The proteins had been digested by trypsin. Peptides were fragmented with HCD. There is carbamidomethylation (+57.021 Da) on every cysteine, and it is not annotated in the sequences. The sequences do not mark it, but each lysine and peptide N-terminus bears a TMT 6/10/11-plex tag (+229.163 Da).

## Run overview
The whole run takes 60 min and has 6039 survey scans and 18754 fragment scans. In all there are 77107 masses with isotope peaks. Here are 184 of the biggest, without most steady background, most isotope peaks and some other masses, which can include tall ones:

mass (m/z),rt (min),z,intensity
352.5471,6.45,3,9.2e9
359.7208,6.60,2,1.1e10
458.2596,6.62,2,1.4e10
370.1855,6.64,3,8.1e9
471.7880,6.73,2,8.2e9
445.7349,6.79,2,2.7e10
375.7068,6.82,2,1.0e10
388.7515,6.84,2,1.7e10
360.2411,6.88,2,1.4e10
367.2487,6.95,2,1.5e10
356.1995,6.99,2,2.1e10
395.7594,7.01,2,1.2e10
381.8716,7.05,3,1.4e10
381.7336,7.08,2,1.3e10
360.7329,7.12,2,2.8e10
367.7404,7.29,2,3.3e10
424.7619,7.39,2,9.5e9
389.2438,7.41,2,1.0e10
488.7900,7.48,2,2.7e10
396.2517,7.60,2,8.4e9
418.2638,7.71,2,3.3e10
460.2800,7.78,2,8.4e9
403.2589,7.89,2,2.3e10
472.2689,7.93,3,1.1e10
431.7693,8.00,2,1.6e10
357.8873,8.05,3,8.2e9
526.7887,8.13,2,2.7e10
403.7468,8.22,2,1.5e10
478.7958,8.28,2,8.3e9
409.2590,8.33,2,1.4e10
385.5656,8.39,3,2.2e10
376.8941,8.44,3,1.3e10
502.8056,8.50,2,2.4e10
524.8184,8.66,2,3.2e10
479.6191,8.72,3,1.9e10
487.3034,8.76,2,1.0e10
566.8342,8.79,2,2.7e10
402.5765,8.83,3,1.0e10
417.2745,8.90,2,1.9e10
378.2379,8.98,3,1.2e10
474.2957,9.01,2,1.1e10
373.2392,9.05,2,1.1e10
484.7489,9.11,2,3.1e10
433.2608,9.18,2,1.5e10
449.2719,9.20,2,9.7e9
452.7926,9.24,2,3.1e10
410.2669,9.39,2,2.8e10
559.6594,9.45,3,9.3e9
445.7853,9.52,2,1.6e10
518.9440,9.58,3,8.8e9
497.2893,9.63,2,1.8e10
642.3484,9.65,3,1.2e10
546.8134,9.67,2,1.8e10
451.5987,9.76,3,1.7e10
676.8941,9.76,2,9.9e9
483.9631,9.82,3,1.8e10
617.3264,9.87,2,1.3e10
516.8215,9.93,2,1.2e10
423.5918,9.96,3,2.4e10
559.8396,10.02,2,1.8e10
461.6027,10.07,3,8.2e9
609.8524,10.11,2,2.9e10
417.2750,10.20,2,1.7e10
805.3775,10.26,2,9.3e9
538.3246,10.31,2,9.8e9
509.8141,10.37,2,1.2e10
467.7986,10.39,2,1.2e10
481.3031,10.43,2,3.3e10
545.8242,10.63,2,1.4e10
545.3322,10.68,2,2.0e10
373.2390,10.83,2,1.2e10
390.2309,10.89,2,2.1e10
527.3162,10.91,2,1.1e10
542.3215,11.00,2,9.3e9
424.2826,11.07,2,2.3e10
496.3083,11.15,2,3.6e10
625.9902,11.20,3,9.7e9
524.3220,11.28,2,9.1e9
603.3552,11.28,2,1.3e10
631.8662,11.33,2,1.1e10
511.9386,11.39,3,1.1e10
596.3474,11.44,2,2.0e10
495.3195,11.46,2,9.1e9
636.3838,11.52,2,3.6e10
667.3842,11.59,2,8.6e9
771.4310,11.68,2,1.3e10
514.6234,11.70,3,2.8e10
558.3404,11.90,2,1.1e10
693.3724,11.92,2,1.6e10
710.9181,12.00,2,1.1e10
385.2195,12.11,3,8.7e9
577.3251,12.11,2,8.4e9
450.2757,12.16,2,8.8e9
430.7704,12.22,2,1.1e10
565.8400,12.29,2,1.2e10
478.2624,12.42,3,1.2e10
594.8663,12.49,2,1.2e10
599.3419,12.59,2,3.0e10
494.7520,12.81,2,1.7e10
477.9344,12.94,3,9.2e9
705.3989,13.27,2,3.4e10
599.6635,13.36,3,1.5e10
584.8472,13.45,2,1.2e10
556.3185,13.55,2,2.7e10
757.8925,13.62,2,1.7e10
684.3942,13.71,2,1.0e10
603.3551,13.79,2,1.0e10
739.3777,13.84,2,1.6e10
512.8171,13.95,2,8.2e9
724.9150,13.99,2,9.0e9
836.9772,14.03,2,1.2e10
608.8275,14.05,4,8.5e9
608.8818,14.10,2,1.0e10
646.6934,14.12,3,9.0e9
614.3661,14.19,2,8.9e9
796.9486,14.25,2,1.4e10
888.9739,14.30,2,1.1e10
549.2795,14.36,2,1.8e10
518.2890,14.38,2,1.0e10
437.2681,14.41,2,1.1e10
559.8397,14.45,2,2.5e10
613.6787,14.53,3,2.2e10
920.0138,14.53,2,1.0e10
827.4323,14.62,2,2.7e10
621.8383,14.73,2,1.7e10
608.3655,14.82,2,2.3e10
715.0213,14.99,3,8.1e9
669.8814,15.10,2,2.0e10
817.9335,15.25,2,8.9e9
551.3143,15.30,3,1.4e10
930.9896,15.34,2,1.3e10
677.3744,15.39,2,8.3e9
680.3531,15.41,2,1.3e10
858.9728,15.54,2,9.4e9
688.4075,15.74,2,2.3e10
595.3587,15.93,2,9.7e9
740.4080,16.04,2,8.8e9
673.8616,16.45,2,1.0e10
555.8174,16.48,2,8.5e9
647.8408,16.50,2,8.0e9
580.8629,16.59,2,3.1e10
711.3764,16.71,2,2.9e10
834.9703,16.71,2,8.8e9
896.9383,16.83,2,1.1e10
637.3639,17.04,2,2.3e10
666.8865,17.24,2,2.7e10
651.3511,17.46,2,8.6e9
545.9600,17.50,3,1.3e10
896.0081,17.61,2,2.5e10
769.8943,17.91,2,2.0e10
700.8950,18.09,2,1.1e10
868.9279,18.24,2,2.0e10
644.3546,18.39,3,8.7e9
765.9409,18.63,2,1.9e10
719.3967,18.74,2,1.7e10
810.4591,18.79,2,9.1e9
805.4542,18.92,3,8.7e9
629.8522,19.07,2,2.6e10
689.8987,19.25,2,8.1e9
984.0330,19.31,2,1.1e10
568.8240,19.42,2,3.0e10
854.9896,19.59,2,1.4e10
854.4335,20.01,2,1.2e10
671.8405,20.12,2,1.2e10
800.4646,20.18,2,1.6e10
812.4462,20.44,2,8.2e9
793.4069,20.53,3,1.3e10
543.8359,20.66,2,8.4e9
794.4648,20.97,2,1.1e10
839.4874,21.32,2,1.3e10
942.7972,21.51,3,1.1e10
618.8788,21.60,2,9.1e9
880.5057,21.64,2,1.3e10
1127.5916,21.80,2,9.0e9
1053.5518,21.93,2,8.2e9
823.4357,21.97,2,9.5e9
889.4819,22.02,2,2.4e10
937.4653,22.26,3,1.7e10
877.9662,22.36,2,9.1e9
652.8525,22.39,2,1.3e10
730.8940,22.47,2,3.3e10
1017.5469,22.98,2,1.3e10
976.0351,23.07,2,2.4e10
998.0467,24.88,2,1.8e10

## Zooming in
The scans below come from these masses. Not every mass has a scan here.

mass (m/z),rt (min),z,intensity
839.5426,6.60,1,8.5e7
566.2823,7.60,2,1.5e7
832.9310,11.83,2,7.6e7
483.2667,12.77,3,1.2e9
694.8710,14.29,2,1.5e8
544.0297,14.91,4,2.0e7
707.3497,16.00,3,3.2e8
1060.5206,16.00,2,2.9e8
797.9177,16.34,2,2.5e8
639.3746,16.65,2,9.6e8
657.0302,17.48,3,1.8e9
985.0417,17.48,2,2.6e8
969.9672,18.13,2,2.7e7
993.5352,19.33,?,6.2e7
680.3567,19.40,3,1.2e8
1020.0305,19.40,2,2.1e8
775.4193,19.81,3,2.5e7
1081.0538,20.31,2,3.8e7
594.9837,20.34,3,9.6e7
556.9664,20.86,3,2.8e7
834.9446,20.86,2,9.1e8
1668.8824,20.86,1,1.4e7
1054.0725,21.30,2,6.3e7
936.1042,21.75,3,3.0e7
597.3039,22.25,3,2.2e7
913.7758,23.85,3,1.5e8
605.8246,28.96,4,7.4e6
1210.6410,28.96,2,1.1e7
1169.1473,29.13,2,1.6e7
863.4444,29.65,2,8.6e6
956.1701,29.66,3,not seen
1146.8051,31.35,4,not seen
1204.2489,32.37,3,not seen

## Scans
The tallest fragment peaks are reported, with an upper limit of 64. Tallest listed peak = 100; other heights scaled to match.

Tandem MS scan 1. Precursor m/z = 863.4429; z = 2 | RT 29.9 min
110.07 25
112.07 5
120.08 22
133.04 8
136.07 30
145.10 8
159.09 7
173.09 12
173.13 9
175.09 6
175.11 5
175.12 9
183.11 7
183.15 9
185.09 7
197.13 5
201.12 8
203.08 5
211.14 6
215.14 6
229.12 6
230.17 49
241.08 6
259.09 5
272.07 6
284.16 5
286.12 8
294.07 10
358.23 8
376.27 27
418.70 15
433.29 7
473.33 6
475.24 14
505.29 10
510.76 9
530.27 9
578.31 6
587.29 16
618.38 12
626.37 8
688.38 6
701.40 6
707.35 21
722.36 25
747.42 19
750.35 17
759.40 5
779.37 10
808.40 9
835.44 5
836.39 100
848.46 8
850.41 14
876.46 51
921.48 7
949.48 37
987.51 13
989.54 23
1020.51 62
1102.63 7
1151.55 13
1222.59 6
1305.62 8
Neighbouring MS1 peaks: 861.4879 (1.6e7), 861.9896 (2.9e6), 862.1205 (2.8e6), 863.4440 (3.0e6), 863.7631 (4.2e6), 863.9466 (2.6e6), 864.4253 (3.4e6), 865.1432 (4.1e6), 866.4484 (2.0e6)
Annotation:
b3 +FSN	578.31
b4 +E	707.35
b5 +E	836.39
b6 +I	949.48
b7 +A	1020.51
b8 +M	1151.55
b9 +A	1222.59
y8-H2O	759.40
b10-H2O	1305.62
a5	808.40
a6	921.48
Imm-F	120.08
tag ion	230.17
Peptide call: FSNEEIAMATVTAL - 0.99

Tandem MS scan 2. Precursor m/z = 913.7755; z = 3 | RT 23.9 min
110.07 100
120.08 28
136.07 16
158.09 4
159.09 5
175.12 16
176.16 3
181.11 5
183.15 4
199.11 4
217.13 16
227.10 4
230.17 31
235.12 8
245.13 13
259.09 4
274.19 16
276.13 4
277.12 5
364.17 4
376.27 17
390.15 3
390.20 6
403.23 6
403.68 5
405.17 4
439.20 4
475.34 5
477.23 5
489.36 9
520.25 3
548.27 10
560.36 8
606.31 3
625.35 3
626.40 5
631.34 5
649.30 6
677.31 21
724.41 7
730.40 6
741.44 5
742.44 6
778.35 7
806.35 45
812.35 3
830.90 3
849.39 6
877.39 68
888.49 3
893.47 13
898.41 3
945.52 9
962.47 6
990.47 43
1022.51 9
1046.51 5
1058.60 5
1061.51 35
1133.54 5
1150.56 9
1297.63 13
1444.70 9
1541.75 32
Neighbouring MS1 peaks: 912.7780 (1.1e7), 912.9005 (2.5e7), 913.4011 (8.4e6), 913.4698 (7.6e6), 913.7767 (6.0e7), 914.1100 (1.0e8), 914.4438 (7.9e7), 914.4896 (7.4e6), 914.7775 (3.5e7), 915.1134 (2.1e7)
Annotation:
y1 +R	175.12
y2 +V	274.19
y3 +E	403.23
y5 +VE	631.34
y6 +V	730.40
y7 +Y	893.47
y8 +E	1022.51
y9 +Q	1150.56
y10 +F	1297.63
y11 +F	1444.70
y12 +P	1541.75
b1 +C	390.20
b2 +S	477.23
b3 +A	548.27
b4 +E	677.31
b5 +E	806.35
b6 +A	877.39
b7 +L	990.47
b8 +A	1061.51
y1-NH3	158.09
y9-NH3	1133.54
y13-H2O^2	830.90
a5	778.35
a6	849.39
a7	962.47
int. PF-CO	217.13
int. HP	235.12
int. PF	245.13
int. EE	259.09
int. FQ	276.13
int. FQE	405.17
int. PFFQE	649.30
int. PFFQEY	812.35
Imm-H	110.07
Imm-F	120.08
Imm-Y	136.07
tag ion	230.17
Peptide call: CSAEEALAHPFFQEYVVEEVR - 0.99

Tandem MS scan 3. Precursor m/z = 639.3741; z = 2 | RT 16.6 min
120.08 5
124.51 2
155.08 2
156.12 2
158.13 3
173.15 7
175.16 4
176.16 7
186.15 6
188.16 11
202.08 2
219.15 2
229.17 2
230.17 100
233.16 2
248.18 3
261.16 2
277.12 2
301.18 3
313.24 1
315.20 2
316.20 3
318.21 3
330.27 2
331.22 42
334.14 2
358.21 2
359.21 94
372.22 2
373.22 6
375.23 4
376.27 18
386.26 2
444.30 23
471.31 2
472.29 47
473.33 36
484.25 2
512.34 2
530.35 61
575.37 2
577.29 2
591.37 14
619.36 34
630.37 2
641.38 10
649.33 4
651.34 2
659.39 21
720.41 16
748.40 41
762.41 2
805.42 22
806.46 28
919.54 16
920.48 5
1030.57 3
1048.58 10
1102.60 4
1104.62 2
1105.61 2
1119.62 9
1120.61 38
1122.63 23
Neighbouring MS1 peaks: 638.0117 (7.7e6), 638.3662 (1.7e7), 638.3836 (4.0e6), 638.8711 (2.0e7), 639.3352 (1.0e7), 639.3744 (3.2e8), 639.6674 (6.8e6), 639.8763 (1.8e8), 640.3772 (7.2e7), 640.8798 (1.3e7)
Annotation:
y1 +K	376.27
y2 +P	473.33
y3 +G	530.35
y4 +E	659.39
y5 +F	806.46
y6 +I	919.54
b1 +E	359.21
b2 +I	472.29
b3 +F	619.36
b4 +E	748.40
b5 +G	805.42
y3-H2O	512.34
y4-H2O	641.38
a1	331.22
a2	444.30
a3	591.37
a4	720.41
precursor-H2O^2	630.37
int. GP	155.08
int. IF-CO	233.16
int. IF	261.16
int. FE	277.12
int. FEG	334.14
Imm-F	120.08
tag ion	230.17
Peptide call: EIFEGPK - 0.99

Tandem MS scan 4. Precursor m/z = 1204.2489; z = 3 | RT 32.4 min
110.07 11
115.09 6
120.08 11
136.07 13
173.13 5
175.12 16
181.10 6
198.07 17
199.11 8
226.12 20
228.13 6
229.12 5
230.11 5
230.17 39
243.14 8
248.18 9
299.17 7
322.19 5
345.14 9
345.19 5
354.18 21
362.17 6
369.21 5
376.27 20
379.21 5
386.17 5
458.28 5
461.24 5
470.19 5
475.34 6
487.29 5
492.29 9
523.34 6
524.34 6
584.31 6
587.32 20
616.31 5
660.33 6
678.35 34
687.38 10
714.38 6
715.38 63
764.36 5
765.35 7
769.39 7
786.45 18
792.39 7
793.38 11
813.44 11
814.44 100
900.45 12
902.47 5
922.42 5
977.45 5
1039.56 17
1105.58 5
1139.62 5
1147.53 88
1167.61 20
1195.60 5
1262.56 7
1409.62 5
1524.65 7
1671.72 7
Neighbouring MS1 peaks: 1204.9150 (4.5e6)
Annotation:
y1 +R	175.12
y2 +F	322.19
y3 +G	379.21
y4 +L	492.29
y6 +GE	678.35
y7 +D	793.38
y8 +E	922.42
y10 +PQ	1147.53
y11 +D	1262.56
y12 +F	1409.62
y13 +D	1524.65
y14 +F	1671.72
b1 +D	345.19
b2 +I	458.28
b3 +E	587.32
b4 +Q	715.38
b5 +V	814.44
b7 +PQ	1039.56
b8 +Q	1167.61
a4	687.38
a5	786.45
a8	1139.62
int. PT-H2O	181.10
int. PT	199.11
int. PQ	226.12
int. QV	228.13
int. VQA	299.17
int. PQQ	354.18
int. PTY	362.17
int. PTYV	461.24
int. DPQE	470.19
int. PTYVQA	660.33
Imm-F	120.08
Imm-Y	136.07
tag ion	230.17
Peptide call: DIEQVPQQPTYVQALFDFDPQEDGELGFR - 0.99

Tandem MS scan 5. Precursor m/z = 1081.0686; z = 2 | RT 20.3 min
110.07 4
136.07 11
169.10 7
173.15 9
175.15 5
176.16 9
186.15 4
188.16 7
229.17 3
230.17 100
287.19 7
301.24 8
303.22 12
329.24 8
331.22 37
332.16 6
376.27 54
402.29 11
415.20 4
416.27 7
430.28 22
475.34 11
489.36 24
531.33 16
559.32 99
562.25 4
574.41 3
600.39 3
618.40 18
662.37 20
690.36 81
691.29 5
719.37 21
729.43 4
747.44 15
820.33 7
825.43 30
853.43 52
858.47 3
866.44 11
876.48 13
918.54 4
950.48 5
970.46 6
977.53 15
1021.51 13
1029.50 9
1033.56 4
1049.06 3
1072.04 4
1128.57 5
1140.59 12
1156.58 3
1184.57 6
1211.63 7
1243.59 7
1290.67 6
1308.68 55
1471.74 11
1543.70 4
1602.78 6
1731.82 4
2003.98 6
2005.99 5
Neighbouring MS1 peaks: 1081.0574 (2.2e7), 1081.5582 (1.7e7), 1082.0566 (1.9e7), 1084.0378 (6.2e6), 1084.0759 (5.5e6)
Annotation:
y1 +K	376.27
y2 +V	475.34
y3 +V	574.41
y6 +ENT	918.54
y7 +D	1033.56
b1 +V	329.24
b2 +S	416.27
b5 +TSD	719.37
b6 +F	866.44
b7 +Y	1029.50
b8 +V	1128.57
b9 +D	1243.59
a1	301.24
Imm-Y	136.07
tag ion	230.17
Peptide call: VSTSDFYVDENTVVK - 0.99
Looks chimeric with: TVEMYPAYTEEELK/2 at m/z 1081.05, with b2 430.28, y2 489.36, b3 559.32, y3 618.40, b4 690.36, y4 747.44, b5 853.43, y5 876.48, b6 950.48, y6 977.53, b7 1021.51, y7 1140.59, b8 1184.57, y8 1211.63, y9 1308.68, y10 1471.74, b11 1543.70, y11 1602.78, y12 1731.82

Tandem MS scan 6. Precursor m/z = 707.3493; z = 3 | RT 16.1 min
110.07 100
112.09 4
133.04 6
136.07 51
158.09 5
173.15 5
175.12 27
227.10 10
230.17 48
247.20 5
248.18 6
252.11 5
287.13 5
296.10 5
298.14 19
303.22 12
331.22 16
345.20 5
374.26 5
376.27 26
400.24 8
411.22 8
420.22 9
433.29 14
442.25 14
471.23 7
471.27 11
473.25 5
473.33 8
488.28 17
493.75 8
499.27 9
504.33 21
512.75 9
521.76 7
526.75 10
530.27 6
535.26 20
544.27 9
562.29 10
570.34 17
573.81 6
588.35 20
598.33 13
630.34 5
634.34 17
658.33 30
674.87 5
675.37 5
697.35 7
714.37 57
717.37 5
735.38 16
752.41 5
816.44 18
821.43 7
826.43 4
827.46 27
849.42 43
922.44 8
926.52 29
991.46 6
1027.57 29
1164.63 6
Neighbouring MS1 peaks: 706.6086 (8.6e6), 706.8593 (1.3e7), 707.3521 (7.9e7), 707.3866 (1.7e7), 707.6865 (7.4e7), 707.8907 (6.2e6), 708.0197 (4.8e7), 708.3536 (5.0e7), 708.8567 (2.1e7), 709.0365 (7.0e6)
Annotation:
y1 +K	376.27
y2 +G	433.29
y3 +A	504.33
b3 +GDA	473.25
b4 +G	530.27
b5 +Q	658.33
b7 +YT	922.44
a5	630.34
Imm-C(cam)	133.04
Imm-Y	136.07
tag ion	230.17
Peptide call: GDAGQYTCYASNVAGK - 0.90

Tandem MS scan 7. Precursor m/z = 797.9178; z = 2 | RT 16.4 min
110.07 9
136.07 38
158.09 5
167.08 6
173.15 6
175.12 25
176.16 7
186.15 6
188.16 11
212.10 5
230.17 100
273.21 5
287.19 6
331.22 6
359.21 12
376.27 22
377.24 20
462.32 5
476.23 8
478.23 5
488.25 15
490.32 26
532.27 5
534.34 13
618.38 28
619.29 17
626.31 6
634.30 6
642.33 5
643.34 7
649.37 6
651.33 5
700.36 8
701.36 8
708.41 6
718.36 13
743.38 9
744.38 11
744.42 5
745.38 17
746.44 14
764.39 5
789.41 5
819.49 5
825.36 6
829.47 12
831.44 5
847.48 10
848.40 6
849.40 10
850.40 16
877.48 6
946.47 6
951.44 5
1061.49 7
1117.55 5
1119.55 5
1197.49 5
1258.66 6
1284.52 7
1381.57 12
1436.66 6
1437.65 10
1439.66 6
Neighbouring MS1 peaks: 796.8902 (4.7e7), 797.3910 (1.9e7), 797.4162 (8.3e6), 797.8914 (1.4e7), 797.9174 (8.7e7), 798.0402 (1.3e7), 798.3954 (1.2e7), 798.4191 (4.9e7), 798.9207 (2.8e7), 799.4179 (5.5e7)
Annotation:
y1 +K	376.27
y3 +SA	534.34
y4 +D	649.37
y5 +D	764.39
y6 +L	877.48
b1 +E	359.21
b2 +E	488.25
b3 +M	619.29
b4 +V	718.36
b5 +L	831.44
b6 +D	946.47
b7 +D	1061.49
a1	331.22
tag ion	230.17
Peptide call: EEMVLDDSAK - 0.99

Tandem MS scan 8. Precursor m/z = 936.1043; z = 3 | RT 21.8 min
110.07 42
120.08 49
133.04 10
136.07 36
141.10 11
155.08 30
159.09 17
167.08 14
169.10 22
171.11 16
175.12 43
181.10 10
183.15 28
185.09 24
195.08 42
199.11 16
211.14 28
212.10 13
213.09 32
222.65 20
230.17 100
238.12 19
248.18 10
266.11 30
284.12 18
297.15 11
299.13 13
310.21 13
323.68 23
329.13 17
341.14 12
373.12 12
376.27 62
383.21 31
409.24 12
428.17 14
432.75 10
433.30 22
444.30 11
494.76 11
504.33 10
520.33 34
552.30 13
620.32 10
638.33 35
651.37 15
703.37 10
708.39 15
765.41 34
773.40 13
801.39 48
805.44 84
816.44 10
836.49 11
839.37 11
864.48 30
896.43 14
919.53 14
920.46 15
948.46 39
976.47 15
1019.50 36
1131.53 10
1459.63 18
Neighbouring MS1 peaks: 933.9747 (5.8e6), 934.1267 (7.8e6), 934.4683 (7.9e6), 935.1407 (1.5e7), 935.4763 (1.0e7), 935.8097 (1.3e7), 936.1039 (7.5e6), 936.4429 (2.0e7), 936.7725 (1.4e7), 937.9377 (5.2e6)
Annotation:
y1 +R	175.12
y3 +IR	444.30
y3^2	222.65
y5^2 +SD	323.68
y8^2 +NLD	494.76
b4	638.33
b5 +Y	801.39
b6 +F	948.46
b7 +A	1019.50
b4-H2O	620.32
a5	773.40
a6	920.46
int. PSN	299.13
int. PSNE	428.17
Imm-F	120.08
Imm-Y	136.07
Imm-W	159.09
tag ion	230.17
Peptide call: GSYTYFAPSNEAWDNLDSDIRR - 0.90

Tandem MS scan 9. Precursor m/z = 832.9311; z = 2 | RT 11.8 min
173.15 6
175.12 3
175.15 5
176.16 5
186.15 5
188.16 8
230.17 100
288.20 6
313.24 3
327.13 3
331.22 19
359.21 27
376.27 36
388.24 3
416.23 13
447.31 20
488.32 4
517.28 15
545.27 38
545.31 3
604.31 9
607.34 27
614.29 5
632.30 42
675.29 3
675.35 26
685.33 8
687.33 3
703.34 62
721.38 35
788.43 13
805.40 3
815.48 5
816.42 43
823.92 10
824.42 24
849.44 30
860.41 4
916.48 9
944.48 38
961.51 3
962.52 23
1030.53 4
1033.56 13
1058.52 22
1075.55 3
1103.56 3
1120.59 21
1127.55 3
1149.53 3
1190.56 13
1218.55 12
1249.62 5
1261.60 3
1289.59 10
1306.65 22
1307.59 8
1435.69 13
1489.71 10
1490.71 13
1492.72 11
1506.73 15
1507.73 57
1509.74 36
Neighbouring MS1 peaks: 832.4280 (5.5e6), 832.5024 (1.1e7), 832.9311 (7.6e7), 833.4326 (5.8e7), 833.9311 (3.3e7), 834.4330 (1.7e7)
Annotation:
y1 +K	376.27
y2 +A	447.31
y3 +C	607.34
y4 +N	721.38
y5 +Q	849.44
y6 +L	962.52
y7 +A	1033.56
y7^2	517.28
y8 +S	1120.59
y9 +E	1249.62
y10 +G	1306.65
b1 +E	359.21
b2 +G	416.23
b3 +E	545.27
b4 +S	632.30
b5 +A	703.34
b6 +L	816.42
b7 +Q	944.48
b8 +N	1058.52
b9 +C	1218.55
b10 +A	1289.59
y8-NH3	1103.56
b4-H2O	614.29
b5-H2O	685.33
a1	331.22
a2	388.24
a4	604.31
a5	675.35
a6	788.43
a7	916.48
a8	1030.53
a9	1190.56
a10	1261.60
precursor-H2O^2	823.92
precursor-NH3^2	824.42
tag ion	230.17
Peptide call: EGESALQNCAK - 0.99

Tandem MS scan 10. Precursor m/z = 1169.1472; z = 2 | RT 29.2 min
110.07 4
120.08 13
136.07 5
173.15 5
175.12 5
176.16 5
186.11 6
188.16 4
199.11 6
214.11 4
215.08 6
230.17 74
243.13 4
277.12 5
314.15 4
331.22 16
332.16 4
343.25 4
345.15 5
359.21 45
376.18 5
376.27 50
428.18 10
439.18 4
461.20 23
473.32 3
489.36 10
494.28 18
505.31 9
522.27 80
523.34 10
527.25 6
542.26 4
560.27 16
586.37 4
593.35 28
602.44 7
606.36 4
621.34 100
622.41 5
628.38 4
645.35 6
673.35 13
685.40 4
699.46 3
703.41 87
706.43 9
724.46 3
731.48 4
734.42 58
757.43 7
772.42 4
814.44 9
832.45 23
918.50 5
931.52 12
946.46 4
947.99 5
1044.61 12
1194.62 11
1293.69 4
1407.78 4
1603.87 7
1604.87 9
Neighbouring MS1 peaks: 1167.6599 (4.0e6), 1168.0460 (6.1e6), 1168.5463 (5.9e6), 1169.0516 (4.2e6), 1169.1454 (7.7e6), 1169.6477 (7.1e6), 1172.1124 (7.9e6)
Annotation:
y1 +K	376.27
y2 +E	505.31
y3 +T	606.36
y4 +P	703.41
y5 +E	832.45
y6 +V	931.52
y7 +L	1044.61
y12	1603.87
b1 +E	359.21
b2 +Y	522.27
b3 +V	621.34
b4 +L	734.42
b6 +PS	918.50
b8 +FE	1194.62
b9 +V	1293.69
y4-H2O	685.40
y5-H2O	814.44
a1	331.22
a2	494.28
a3	593.35
a4	706.43
int. PT	199.11
int. FE	277.12
int. PSF-H2O	314.15
int. PSF	332.16
int. FEV	376.18
int. PSFE	461.20
int. PSFEV	560.27
int. PSFEVL	673.35
Imm-F	120.08
Imm-Y	136.07
tag ion	230.17
y12 iso1	1604.87
Peptide call: EYVLPSFEVLVEPTEK - 0.65; or EYVLPSFEVIVEPTEK - 0.30

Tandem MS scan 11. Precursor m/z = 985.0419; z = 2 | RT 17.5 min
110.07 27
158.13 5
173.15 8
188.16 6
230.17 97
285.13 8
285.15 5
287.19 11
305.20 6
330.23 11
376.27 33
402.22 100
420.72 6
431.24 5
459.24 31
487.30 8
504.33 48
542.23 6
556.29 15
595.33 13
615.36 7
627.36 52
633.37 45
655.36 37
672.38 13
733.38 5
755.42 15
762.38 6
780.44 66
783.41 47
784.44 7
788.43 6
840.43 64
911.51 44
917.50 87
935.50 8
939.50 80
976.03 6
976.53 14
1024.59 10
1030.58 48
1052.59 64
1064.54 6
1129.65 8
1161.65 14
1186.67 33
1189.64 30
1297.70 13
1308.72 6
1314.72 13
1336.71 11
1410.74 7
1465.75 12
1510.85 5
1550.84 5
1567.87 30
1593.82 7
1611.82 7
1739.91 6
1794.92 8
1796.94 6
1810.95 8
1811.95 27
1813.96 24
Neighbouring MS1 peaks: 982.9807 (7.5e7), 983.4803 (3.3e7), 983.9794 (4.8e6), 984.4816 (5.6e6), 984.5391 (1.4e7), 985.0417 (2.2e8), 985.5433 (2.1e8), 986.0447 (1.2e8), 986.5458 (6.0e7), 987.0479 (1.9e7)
Annotation:
y1 +K	376.27
y2 +Q	504.33
y3 +E	633.37
y4 +F	780.44
y5 +H	917.50
y6 +I	1030.58
y7 +V	1129.65
y8 +G	1186.67
y9 +Q	1314.72
y11 +PV	1510.85
y12 +G	1567.87
y12^2	784.44
b1 +G	287.19
b2 +D	402.22
b3 +G	459.24
b4 +P	556.29
b5 +V	655.36
b6 +Q	783.41
b7 +G	840.43
b8 +V	939.50
b9 +I	1052.59
b10 +H	1189.64
b10^2	595.33
b11 +F	1336.71
b12 +E	1465.75
b12^2	733.38
b13 +Q	1593.82
y2-NH3	487.30
y3-H2O	615.36
y9-NH3	1297.70
y12-NH3	1550.84
a3	431.24
a5	627.36
a6	755.42
a8	911.51
a9	1024.59
a10	1161.65
a11	1308.72
precursor-H2O^2	976.03
precursor-NH3^2	976.53
int. HF	285.13
int. VQG	285.15
int. HFEQ	542.23
Imm-H	110.07
tag ion	230.17
Peptide call: GDGPVQGVIHFEQK - 0.99

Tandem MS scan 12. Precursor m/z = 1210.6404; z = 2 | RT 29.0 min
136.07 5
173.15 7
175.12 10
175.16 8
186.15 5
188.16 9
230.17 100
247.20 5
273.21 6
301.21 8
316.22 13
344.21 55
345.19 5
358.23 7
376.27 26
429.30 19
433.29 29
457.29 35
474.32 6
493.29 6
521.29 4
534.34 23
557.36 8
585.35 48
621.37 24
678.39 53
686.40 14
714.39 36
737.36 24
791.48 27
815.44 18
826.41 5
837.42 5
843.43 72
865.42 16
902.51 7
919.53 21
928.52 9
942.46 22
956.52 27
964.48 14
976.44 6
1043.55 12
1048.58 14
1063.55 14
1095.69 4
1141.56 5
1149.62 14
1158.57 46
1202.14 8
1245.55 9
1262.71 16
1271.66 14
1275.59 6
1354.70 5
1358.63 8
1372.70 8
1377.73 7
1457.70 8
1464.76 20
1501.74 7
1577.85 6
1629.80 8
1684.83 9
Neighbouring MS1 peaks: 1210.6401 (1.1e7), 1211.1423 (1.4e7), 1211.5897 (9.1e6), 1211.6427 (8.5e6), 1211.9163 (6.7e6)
Annotation:
y1 +K	376.27
y2 +G	433.29
y3 +T	534.34
y4 +S	621.37
y5 +G	678.39
y6 +L	791.48
y7 +Q	919.53
y8 +E	1048.58
y9 +T	1149.62
y10 +L	1262.71
y11 +D	1377.73
y12 +S	1464.76
y13 +I	1577.85
b1 +N	344.21
b2 +L	457.29
b3 +Q	585.35
b4 +E	714.39
b5 +E	843.43
b6 +I	956.52
b7 +S	1043.55
b8 +D	1158.57
b9 +L	1271.66
b10 +T	1372.70
b11 +E	1501.74
b12 +Q	1629.80
y7-NH3	902.51
b5-NH3	826.41
b8-NH3	1141.56
b10-H2O	1354.70
a1	316.22
a2	429.30
a3	557.36
a4	686.40
a5	815.44
a6	928.52
precursor-NH3^2	1202.14
tag ion	230.17
Peptide call: NLQEEISDLTEQLGSTGK - 0.99

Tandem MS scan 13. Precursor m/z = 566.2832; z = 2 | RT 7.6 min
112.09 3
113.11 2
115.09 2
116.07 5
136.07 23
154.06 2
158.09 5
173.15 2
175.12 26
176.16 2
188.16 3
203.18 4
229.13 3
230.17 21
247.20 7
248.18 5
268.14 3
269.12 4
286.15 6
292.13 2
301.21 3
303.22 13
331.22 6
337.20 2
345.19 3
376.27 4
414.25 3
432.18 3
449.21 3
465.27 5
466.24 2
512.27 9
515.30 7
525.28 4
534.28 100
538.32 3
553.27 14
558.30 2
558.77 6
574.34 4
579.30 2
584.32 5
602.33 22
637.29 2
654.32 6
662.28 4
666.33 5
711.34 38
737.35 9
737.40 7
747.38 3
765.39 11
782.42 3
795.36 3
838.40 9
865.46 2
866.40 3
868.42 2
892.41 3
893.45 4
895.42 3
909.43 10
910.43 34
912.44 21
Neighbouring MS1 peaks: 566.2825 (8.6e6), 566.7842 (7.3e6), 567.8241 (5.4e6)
Annotation:
y1 +R	175.12
y3 +YQ	466.24
y4 +S	553.27
y5 +T	654.32
b1 +T	331.22
b3 +M(ox)T	579.30
b4 +S	666.33
y1-NH3	158.09
y2-NH3	286.15
y3-NH3	449.21
y5-NH3	637.29
y6-CH4SO	737.35
b2-CH4SO	414.25
b3-CH4SO	515.30
b4-CH4SO	602.33
b5-CH4SO	765.39
b6-CH4SO	893.45
a1	303.22
precursor-CH4SO^2	534.28
Imm-R-NH3	112.09
Imm-Y	136.07
tag ion	230.17
Peptide call: TM(ox)TSYQR - 0.99

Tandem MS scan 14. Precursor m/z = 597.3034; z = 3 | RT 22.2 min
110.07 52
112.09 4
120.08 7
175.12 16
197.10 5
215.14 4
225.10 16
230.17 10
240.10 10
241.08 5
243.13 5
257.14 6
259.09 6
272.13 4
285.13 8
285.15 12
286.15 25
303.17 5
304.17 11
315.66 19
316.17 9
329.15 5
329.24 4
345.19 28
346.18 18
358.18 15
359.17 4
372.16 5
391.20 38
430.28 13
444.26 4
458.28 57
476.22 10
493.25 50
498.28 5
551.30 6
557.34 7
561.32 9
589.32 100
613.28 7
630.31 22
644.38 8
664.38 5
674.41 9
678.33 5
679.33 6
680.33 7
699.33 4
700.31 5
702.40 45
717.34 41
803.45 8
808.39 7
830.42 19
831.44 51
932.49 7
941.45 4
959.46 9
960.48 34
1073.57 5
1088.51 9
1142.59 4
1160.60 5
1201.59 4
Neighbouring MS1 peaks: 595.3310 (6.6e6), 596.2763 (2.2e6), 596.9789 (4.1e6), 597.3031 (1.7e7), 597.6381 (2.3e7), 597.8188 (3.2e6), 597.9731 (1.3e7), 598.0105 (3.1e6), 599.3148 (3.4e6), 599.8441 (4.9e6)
Annotation:
y1 +R	175.12
y3 +GN	346.18
y4 +F	493.25
y5 +H	630.31
y5^2	315.66
y6 +S	717.34
y6^2	359.17
y7 +L	830.42
y8 +E	959.46
y9 +E	1088.51
y10 +I	1201.59
b1 +D	345.19
b2 +I	458.28
b3 +M	589.32
b4 +I	702.40
b5 +E	831.44
b6 +E	960.48
b7 +L	1073.57
b8 +S	1160.60
y2-NH3	272.13
y3-NH3	329.15
y4-NH3	476.22
y5-NH3	613.28
y6-H2O	699.33
y6-NH3	700.31
y8-H2O	941.45
b8-H2O	1142.59
a2	430.28
a3	561.32
a4	674.41
a5	803.45
a6	932.49
int. SH-CO	197.10
int. IE-CO	215.14
int. SH	225.10
int. EE-H2O	241.08
int. IE	243.13
int. HF-CO	257.14
int. EE	259.09
int. HF	285.13
int. SHF	372.16
Imm-H	110.07
Imm-R-NH3	112.09
Imm-F	120.08
tag ion	230.17
Peptide call: DIMIEELSHFGNR - 0.99

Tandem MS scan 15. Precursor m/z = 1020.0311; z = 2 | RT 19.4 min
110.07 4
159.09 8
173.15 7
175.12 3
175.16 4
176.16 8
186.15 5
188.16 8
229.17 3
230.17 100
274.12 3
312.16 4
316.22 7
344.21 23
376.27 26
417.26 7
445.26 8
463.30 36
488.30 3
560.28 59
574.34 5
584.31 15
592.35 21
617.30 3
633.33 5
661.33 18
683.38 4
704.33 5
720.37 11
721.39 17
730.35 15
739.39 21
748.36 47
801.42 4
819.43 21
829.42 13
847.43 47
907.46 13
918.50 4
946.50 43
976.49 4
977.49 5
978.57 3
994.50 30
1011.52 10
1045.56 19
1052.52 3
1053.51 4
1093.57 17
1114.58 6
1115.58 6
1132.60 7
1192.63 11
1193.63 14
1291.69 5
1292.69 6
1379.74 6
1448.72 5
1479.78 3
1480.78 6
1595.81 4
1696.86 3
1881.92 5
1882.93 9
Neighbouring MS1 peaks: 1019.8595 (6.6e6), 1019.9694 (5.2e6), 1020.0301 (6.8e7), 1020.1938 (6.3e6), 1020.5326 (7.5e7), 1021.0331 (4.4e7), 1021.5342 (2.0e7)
Annotation:
y1 +K	376.27
y2 +S	463.30
y3 +E	592.35
y4 +E	721.39
y5 +W	907.46
y6 +S	994.50
y7 +V	1093.57
y8 +V	1192.63
y9 +V	1291.69
y11 +TS	1479.78
b1 +N	344.21
b2 +T	445.26
b3 +D	560.28
b4 +T	661.33
b5 +S	748.36
b6 +V	847.43
b7 +V	946.50
b8 +V	1045.56
b9 +S	1132.60
y3-H2O	574.34
y6-H2O	976.49
b5-H2O	730.35
b6-H2O	829.42
b9-H2O	1114.58
a1	316.22
a2	417.26
a4	633.33
a5	720.37
a6	819.43
a7	918.50
precursor-NH3^2	1011.52
int. SW	274.12
Imm-W	159.09
tag ion	230.17
y6-H2O iso1	977.49
b9-H2O iso1	1115.58
y8 iso1	1193.63
y9 iso1	1292.69
Peptide call: NTDTSVVVSWEESK - 0.99

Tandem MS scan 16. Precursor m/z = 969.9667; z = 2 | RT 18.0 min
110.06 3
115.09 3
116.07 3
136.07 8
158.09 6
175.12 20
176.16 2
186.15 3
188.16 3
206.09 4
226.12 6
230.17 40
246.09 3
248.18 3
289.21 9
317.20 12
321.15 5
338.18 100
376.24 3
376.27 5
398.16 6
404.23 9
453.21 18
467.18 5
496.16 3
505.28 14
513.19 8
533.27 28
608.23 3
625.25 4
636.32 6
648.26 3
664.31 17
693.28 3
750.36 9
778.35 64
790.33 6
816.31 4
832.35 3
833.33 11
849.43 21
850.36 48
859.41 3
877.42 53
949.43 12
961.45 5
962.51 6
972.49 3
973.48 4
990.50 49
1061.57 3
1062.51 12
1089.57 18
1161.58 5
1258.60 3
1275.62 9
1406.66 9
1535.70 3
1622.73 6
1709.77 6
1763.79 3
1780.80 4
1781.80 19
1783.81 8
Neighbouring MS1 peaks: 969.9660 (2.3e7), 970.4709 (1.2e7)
Annotation:
y1 +R	175.12
y2 +Y	338.18
y3 +D	453.21
y5 +GD	625.25
y7 +PQ	850.36
y8 +V	949.43
y9 +L	1062.51
y10 +V	1161.58
y11 +N	1275.62
y12 +M	1406.66
y13 +E	1535.70
y14 +S	1622.73
b1 +S	317.20
b2 +S	404.23
b3 +E	533.27
b4 +M	664.31
b5 +N	778.35
b6 +V	877.42
b7 +L	990.50
b8 +V	1089.57
y1-NH3	158.09
y2-NH3	321.15
y5-NH3	608.23
y7-H2O	832.35
y7-NH3	833.33
y11-NH3	1258.60
b6-H2O	859.41
b7-H2O	972.49
b7-NH3	973.48
a1	289.21
a2	376.24
a3	505.28
a4	636.32
a5	750.36
a6	849.43
a7	962.51
a8	1061.57
precursor-NH3^2	961.45
int. PQ	226.12
int. MN	246.09
int. PQGD	398.16
int. PQGDD	513.19
Imm-Y	136.07
tag ion	230.17
Peptide call: SSEMNVLVPQGDDYR - 0.99

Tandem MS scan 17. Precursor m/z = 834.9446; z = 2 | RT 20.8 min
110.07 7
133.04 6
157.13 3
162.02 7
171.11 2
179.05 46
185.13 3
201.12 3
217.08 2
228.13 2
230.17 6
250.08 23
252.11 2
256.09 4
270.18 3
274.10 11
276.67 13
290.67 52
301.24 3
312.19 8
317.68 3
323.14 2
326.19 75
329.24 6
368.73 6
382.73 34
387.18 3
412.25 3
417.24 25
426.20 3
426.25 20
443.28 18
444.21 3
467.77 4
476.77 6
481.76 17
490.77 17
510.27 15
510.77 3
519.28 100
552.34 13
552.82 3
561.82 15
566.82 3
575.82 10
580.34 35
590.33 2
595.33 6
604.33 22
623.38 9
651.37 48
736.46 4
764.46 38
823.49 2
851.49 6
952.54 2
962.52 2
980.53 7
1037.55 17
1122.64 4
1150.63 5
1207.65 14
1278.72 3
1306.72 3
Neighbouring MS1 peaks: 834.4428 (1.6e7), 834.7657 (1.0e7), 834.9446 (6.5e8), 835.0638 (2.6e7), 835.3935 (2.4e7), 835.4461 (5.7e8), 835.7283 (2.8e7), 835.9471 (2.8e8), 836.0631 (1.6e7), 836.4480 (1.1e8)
Annotation:
y1 +C	179.05
y2 +A	250.08
b1 +V	329.24
b2 +N	443.28
b3 +H	580.34
b4 +A	651.37
b5 +L	764.46
b6 +S	851.49
b7 +E	980.53
b7^2	490.77
b8 +G	1037.55
b8^2	519.28
b9 +L	1150.63
b9^2	575.82
b10 +G	1207.65
b10^2	604.33
b11 +V	1306.72
b2-NH3	426.25
b7-H2O	962.52
b7-H2O^2	481.76
b8-H2O^2	510.27
b8-NH3^2	510.77
b9-H2O^2	566.82
b10-H2O^2	595.33
a1	301.24
a3	552.34
a4	623.38
a5	736.46
a6	823.49
a7	952.54
a9	1122.64
a11	1278.72
int. AL-CO	157.13
int. GL	171.11
int. AL	185.13
int. LS	201.12
int. SE	217.08
int. GLG	228.13
int. NH	252.11
int. SEG-H2O	256.09
int. LGV	270.18
int. SEG	274.10
int. NHA	323.14
int. LSEG	387.18
Imm-H	110.07
Imm-C(cam)	133.04
tag ion	230.17
Peptide call: VNHALSEGLGVIAC - 0.99

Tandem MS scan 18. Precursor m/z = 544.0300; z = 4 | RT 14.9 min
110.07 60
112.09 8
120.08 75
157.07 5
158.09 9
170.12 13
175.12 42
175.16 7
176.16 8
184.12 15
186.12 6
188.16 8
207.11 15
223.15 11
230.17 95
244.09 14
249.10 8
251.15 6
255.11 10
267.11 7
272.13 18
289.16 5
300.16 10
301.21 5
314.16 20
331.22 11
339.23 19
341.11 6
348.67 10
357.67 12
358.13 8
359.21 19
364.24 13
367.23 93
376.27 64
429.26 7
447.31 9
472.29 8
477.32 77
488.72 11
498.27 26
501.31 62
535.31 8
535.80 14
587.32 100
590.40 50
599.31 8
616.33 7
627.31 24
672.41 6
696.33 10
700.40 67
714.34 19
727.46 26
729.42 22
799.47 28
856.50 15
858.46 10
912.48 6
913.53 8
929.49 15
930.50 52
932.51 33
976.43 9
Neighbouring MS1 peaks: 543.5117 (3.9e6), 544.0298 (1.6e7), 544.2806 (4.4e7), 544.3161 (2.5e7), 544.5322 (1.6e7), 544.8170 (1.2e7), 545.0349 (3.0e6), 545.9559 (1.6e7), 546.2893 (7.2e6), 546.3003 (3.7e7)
Annotation:
y1 +K	376.27
y2 +T	477.32
y3 +I	590.40
y4 +H	727.46
y4^2	364.24
y5 +E	856.50
y7^2 +NV	535.31
b1 +H	367.23
b1^2	184.12
b2 +M	498.27
b3 +E	627.31
b3^2	314.16
b4 +S	714.34
b4^2	357.67
b6 +FD	976.43
b6^2	488.72
b4-H2O	696.33
b4-H2O^2	348.67
a1	339.23
a3	599.31
int. HI-CO	223.15
int. DQ	244.09
int. EH-H2O	249.10
int. HI	251.15
int. EH	267.11
int. DQN	358.13
Imm-H	110.07
Imm-F	120.08
tag ion	230.17
Peptide call: HMESFDQNVEHITK - 0.99

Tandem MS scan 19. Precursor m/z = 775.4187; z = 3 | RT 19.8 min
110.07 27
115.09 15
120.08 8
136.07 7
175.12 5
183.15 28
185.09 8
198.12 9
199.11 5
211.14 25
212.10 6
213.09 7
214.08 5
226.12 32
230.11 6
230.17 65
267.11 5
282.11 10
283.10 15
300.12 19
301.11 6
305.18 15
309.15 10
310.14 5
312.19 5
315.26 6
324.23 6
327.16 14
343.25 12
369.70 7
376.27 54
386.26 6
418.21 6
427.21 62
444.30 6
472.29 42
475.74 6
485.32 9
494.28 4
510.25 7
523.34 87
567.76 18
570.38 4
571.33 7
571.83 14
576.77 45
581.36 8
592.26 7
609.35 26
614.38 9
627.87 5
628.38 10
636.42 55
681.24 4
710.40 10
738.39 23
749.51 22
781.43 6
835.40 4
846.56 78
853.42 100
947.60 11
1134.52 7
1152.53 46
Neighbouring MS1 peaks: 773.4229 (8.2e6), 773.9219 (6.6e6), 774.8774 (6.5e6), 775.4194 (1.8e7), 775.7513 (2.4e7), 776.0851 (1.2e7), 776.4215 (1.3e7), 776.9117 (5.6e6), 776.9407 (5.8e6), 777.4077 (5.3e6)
Annotation:
y1 +K	376.27
y2 +F	523.34
y3 +I	636.42
y4 +L	749.51
y5 +P	846.56
y6 +T	947.60
b1 +L	343.25
b2 +E	472.29
b3 +H	609.35
b3^2	305.18
b4 +E	738.39
b4^2	369.70
b5 +D	853.42
b5^2	427.21
b6^2 +P	475.74
b8 +SD	1152.53
b8^2	576.77
b5-H2O	835.40
b5-H2O^2	418.21
b7-H2O^2	510.25
b8-H2O	1134.52
b8-H2O^2	567.76
a1	315.26
a2	444.30
a3	581.36
a4	710.40
int. PL-CO	183.15
int. PS	185.09
int. PQ-CO	198.12
int. TP	199.11
int. PL	211.14
int. QT-H2O	212.10
int. DP	213.09
int. PQ	226.12
int. QT	230.11
int. EH	267.11
int. DPS-H2O	282.11
int. DPS	300.12
int. PQT-H2O	309.15
int. TPL	312.19
int. PLI	324.23
int. PQT	327.16
Imm-H	110.07
Imm-F	120.08
tag ion	230.17
Peptide call: LEHEDPSDPQTPLIFK - 0.99

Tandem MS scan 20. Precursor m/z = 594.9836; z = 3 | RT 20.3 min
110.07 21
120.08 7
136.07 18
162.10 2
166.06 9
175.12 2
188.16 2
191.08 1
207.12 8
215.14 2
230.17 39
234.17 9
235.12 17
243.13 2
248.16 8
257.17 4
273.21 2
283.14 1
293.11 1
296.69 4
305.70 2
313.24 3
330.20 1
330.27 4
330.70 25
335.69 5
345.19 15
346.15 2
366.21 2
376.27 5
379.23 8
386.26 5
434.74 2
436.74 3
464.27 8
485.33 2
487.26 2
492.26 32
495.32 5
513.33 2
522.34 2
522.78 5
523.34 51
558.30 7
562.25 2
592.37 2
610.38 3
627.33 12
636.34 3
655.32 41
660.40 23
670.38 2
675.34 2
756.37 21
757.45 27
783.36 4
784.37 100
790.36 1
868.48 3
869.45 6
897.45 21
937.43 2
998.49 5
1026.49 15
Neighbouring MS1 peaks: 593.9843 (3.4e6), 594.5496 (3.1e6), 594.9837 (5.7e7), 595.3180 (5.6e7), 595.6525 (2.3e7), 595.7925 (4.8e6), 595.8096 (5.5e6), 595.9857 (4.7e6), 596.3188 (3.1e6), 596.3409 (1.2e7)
Annotation:
y2 +KF	523.34
y3 +H	660.40
y3^2	330.70
y4 +P	757.45
y4^2	379.23
b1 +D	345.19
b2 +F	492.26
b3 +Y	655.32
b4 +E	784.37
b5 +L	897.45
b6 +E	1026.49
y5-H2O	868.48
y5-H2O^2	434.74
a2	464.27
a3	627.33
a4	756.37
a5	869.45
a6	998.49
int. PH-CO	207.12
int. EL-CO	215.14
int. PH	235.12
int. EL	243.13
int. YE	293.11
int. HK	495.32
int. PHK	592.37
Imm-H	110.07
Imm-F	120.08
Imm-Y	136.07
tag ion	230.17
Peptide call: DFYELEPHKF - 0.99

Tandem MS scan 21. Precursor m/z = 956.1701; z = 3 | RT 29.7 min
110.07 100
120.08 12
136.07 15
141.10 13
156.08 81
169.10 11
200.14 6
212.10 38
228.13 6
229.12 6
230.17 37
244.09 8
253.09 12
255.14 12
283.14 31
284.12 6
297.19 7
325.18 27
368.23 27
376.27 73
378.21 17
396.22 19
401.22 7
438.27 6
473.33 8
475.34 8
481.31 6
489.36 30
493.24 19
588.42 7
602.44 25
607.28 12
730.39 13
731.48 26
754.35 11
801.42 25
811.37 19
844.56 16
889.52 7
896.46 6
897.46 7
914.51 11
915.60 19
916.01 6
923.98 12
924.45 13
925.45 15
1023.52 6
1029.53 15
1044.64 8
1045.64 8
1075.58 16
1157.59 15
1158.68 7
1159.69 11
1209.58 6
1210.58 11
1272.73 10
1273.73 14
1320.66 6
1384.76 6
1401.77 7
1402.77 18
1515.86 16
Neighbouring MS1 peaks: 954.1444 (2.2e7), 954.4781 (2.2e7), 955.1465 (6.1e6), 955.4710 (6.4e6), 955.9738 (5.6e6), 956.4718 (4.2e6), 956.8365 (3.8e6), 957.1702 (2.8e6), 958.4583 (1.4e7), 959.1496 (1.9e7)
Annotation:
y1 +K	376.27
y2 +V	475.34
y3 +L	588.42
y6 +GED	889.52
y8 +GE	1075.58
b5	730.39
b6 +A	801.42
b7 +I	914.51
b8 +D	1029.53
b9 +Q	1157.59
b10 +Y	1320.66
Imm-Y	136.07
tag ion	230.17
Peptide call: AEVSNAIDQYVTGTIGEGEDLVK - 0.99

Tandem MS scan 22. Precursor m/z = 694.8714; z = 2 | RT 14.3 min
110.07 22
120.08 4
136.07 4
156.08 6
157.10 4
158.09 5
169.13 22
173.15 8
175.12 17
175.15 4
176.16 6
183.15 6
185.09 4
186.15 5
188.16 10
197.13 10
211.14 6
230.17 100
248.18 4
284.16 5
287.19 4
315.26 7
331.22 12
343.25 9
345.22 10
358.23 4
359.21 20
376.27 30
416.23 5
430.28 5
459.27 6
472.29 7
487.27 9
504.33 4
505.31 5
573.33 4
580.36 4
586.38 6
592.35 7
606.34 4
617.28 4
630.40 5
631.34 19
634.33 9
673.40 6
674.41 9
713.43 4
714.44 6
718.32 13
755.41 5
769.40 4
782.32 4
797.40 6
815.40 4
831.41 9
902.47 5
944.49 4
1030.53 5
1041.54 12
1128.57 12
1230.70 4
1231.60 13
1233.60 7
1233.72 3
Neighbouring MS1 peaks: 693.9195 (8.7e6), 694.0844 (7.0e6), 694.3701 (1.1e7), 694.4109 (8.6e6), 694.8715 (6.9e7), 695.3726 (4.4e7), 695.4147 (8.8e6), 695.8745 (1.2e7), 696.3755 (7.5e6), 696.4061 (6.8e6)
Annotation:
y1 +K	376.27
y2 +E	505.31
y3 +S	592.35
y4 +Y	755.41
y5 +F	902.47
y7 +GA	1030.53
b1 +E	359.21
b2 +G	416.23
b3 +A	487.27
b4 +F	634.33
b5 +Y	797.40
a1	331.22
a3	459.27
a4	606.34
a5	769.40
Imm-F	120.08
Imm-Y	136.07
tag ion	230.17
Peptide call: EGAFYSEK - 0.99

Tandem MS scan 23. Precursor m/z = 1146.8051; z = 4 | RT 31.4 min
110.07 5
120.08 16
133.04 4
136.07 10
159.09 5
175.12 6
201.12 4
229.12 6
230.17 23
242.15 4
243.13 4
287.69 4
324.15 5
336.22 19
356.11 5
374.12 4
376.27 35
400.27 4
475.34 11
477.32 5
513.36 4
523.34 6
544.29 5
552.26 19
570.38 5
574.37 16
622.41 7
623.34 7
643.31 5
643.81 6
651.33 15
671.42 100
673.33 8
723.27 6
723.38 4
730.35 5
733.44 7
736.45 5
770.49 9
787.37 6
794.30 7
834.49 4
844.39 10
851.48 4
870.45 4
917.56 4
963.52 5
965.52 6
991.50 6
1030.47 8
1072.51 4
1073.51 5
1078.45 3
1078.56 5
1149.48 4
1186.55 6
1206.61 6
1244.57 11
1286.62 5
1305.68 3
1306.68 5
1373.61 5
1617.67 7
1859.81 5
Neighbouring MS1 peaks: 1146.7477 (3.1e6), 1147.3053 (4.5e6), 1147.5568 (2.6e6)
Annotation:
y1 +K	376.27
y2 +T	477.32
y3 +P	574.37
y3^2	287.69
y4 +P	671.42
y4^2	336.22
y5 +V	770.49
y6 +F	917.56
b3 +GQE	544.29
b4 +E	673.33
b5 +G	730.35
b6 +G	787.37
b7 +G	844.39
b8 +W	1030.47
b10 +DV	1244.57
b11 +E	1373.61
b13 +ED	1617.67
b15 +LE	1859.81
int. VE-CO	201.12
int. VE	229.12
int. LE	243.13
int. PPE	324.15
int. EED-H2O	356.11
int. EED	374.12
int. PPELD	552.26
int. PPELDV	651.33
Imm-F	120.08
Imm-W	159.09
tag ion	230.17
Peptide call: GQEEGGGWDVEEDLELPPELDVPSGVAGGAEDGFFVPPTK - 0.90

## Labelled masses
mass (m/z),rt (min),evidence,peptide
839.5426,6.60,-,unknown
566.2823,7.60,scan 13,TM(ox)TSYQR
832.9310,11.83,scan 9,EGESALQNCAK
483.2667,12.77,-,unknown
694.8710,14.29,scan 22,EGAFYSEK
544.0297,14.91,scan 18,HMESFDQNVEHITK
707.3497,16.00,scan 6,GDAGQYTCYASNVAGK
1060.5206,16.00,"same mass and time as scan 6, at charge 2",GDAGQYTCYASNVAGK
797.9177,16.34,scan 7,EEMVLDDSAK
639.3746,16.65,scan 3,EIFEGPK
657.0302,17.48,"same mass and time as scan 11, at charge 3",GDGPVQGVIHFEQK
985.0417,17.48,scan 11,GDGPVQGVIHFEQK
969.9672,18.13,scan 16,SSEMNVLVPQGDDYR
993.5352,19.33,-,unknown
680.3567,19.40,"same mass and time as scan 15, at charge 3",NTDTSVVVSWEESK
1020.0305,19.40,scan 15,NTDTSVVVSWEESK
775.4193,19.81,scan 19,LEHEDPSDPQTPLIFK
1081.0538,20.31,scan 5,VSTSDFYVDENTVVK
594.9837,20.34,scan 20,DFYELEPHKF
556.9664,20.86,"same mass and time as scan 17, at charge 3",VNHALSEGLGVIAC
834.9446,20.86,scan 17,VNHALSEGLGVIAC
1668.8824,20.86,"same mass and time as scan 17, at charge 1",VNHALSEGLGVIAC
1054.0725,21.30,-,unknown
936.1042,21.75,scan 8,GSYTYFAPSNEAWDNLDSDIRR
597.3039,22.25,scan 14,DIMIEELSHFGNR
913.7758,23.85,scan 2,CSAEEALAHPFFQEYVVEEVR
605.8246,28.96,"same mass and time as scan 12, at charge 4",NLQEEISDLTEQLGSTGK
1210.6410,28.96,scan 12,NLQEEISDLTEQLGSTGK
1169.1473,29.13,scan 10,EYVLPSFEVLVEPTEK (I or L uncertain)
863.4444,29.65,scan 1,FSNEEIAMATVTAL
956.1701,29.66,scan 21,AEVSNAIDQYVTGTIGEGEDLVK
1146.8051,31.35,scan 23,GQEEGGGWDVEEDLELPPELDVPSGVAGGAEDGFFVPPTK
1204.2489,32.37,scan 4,DIEQVPQQPTYVQALFDFDPQEDGELGFR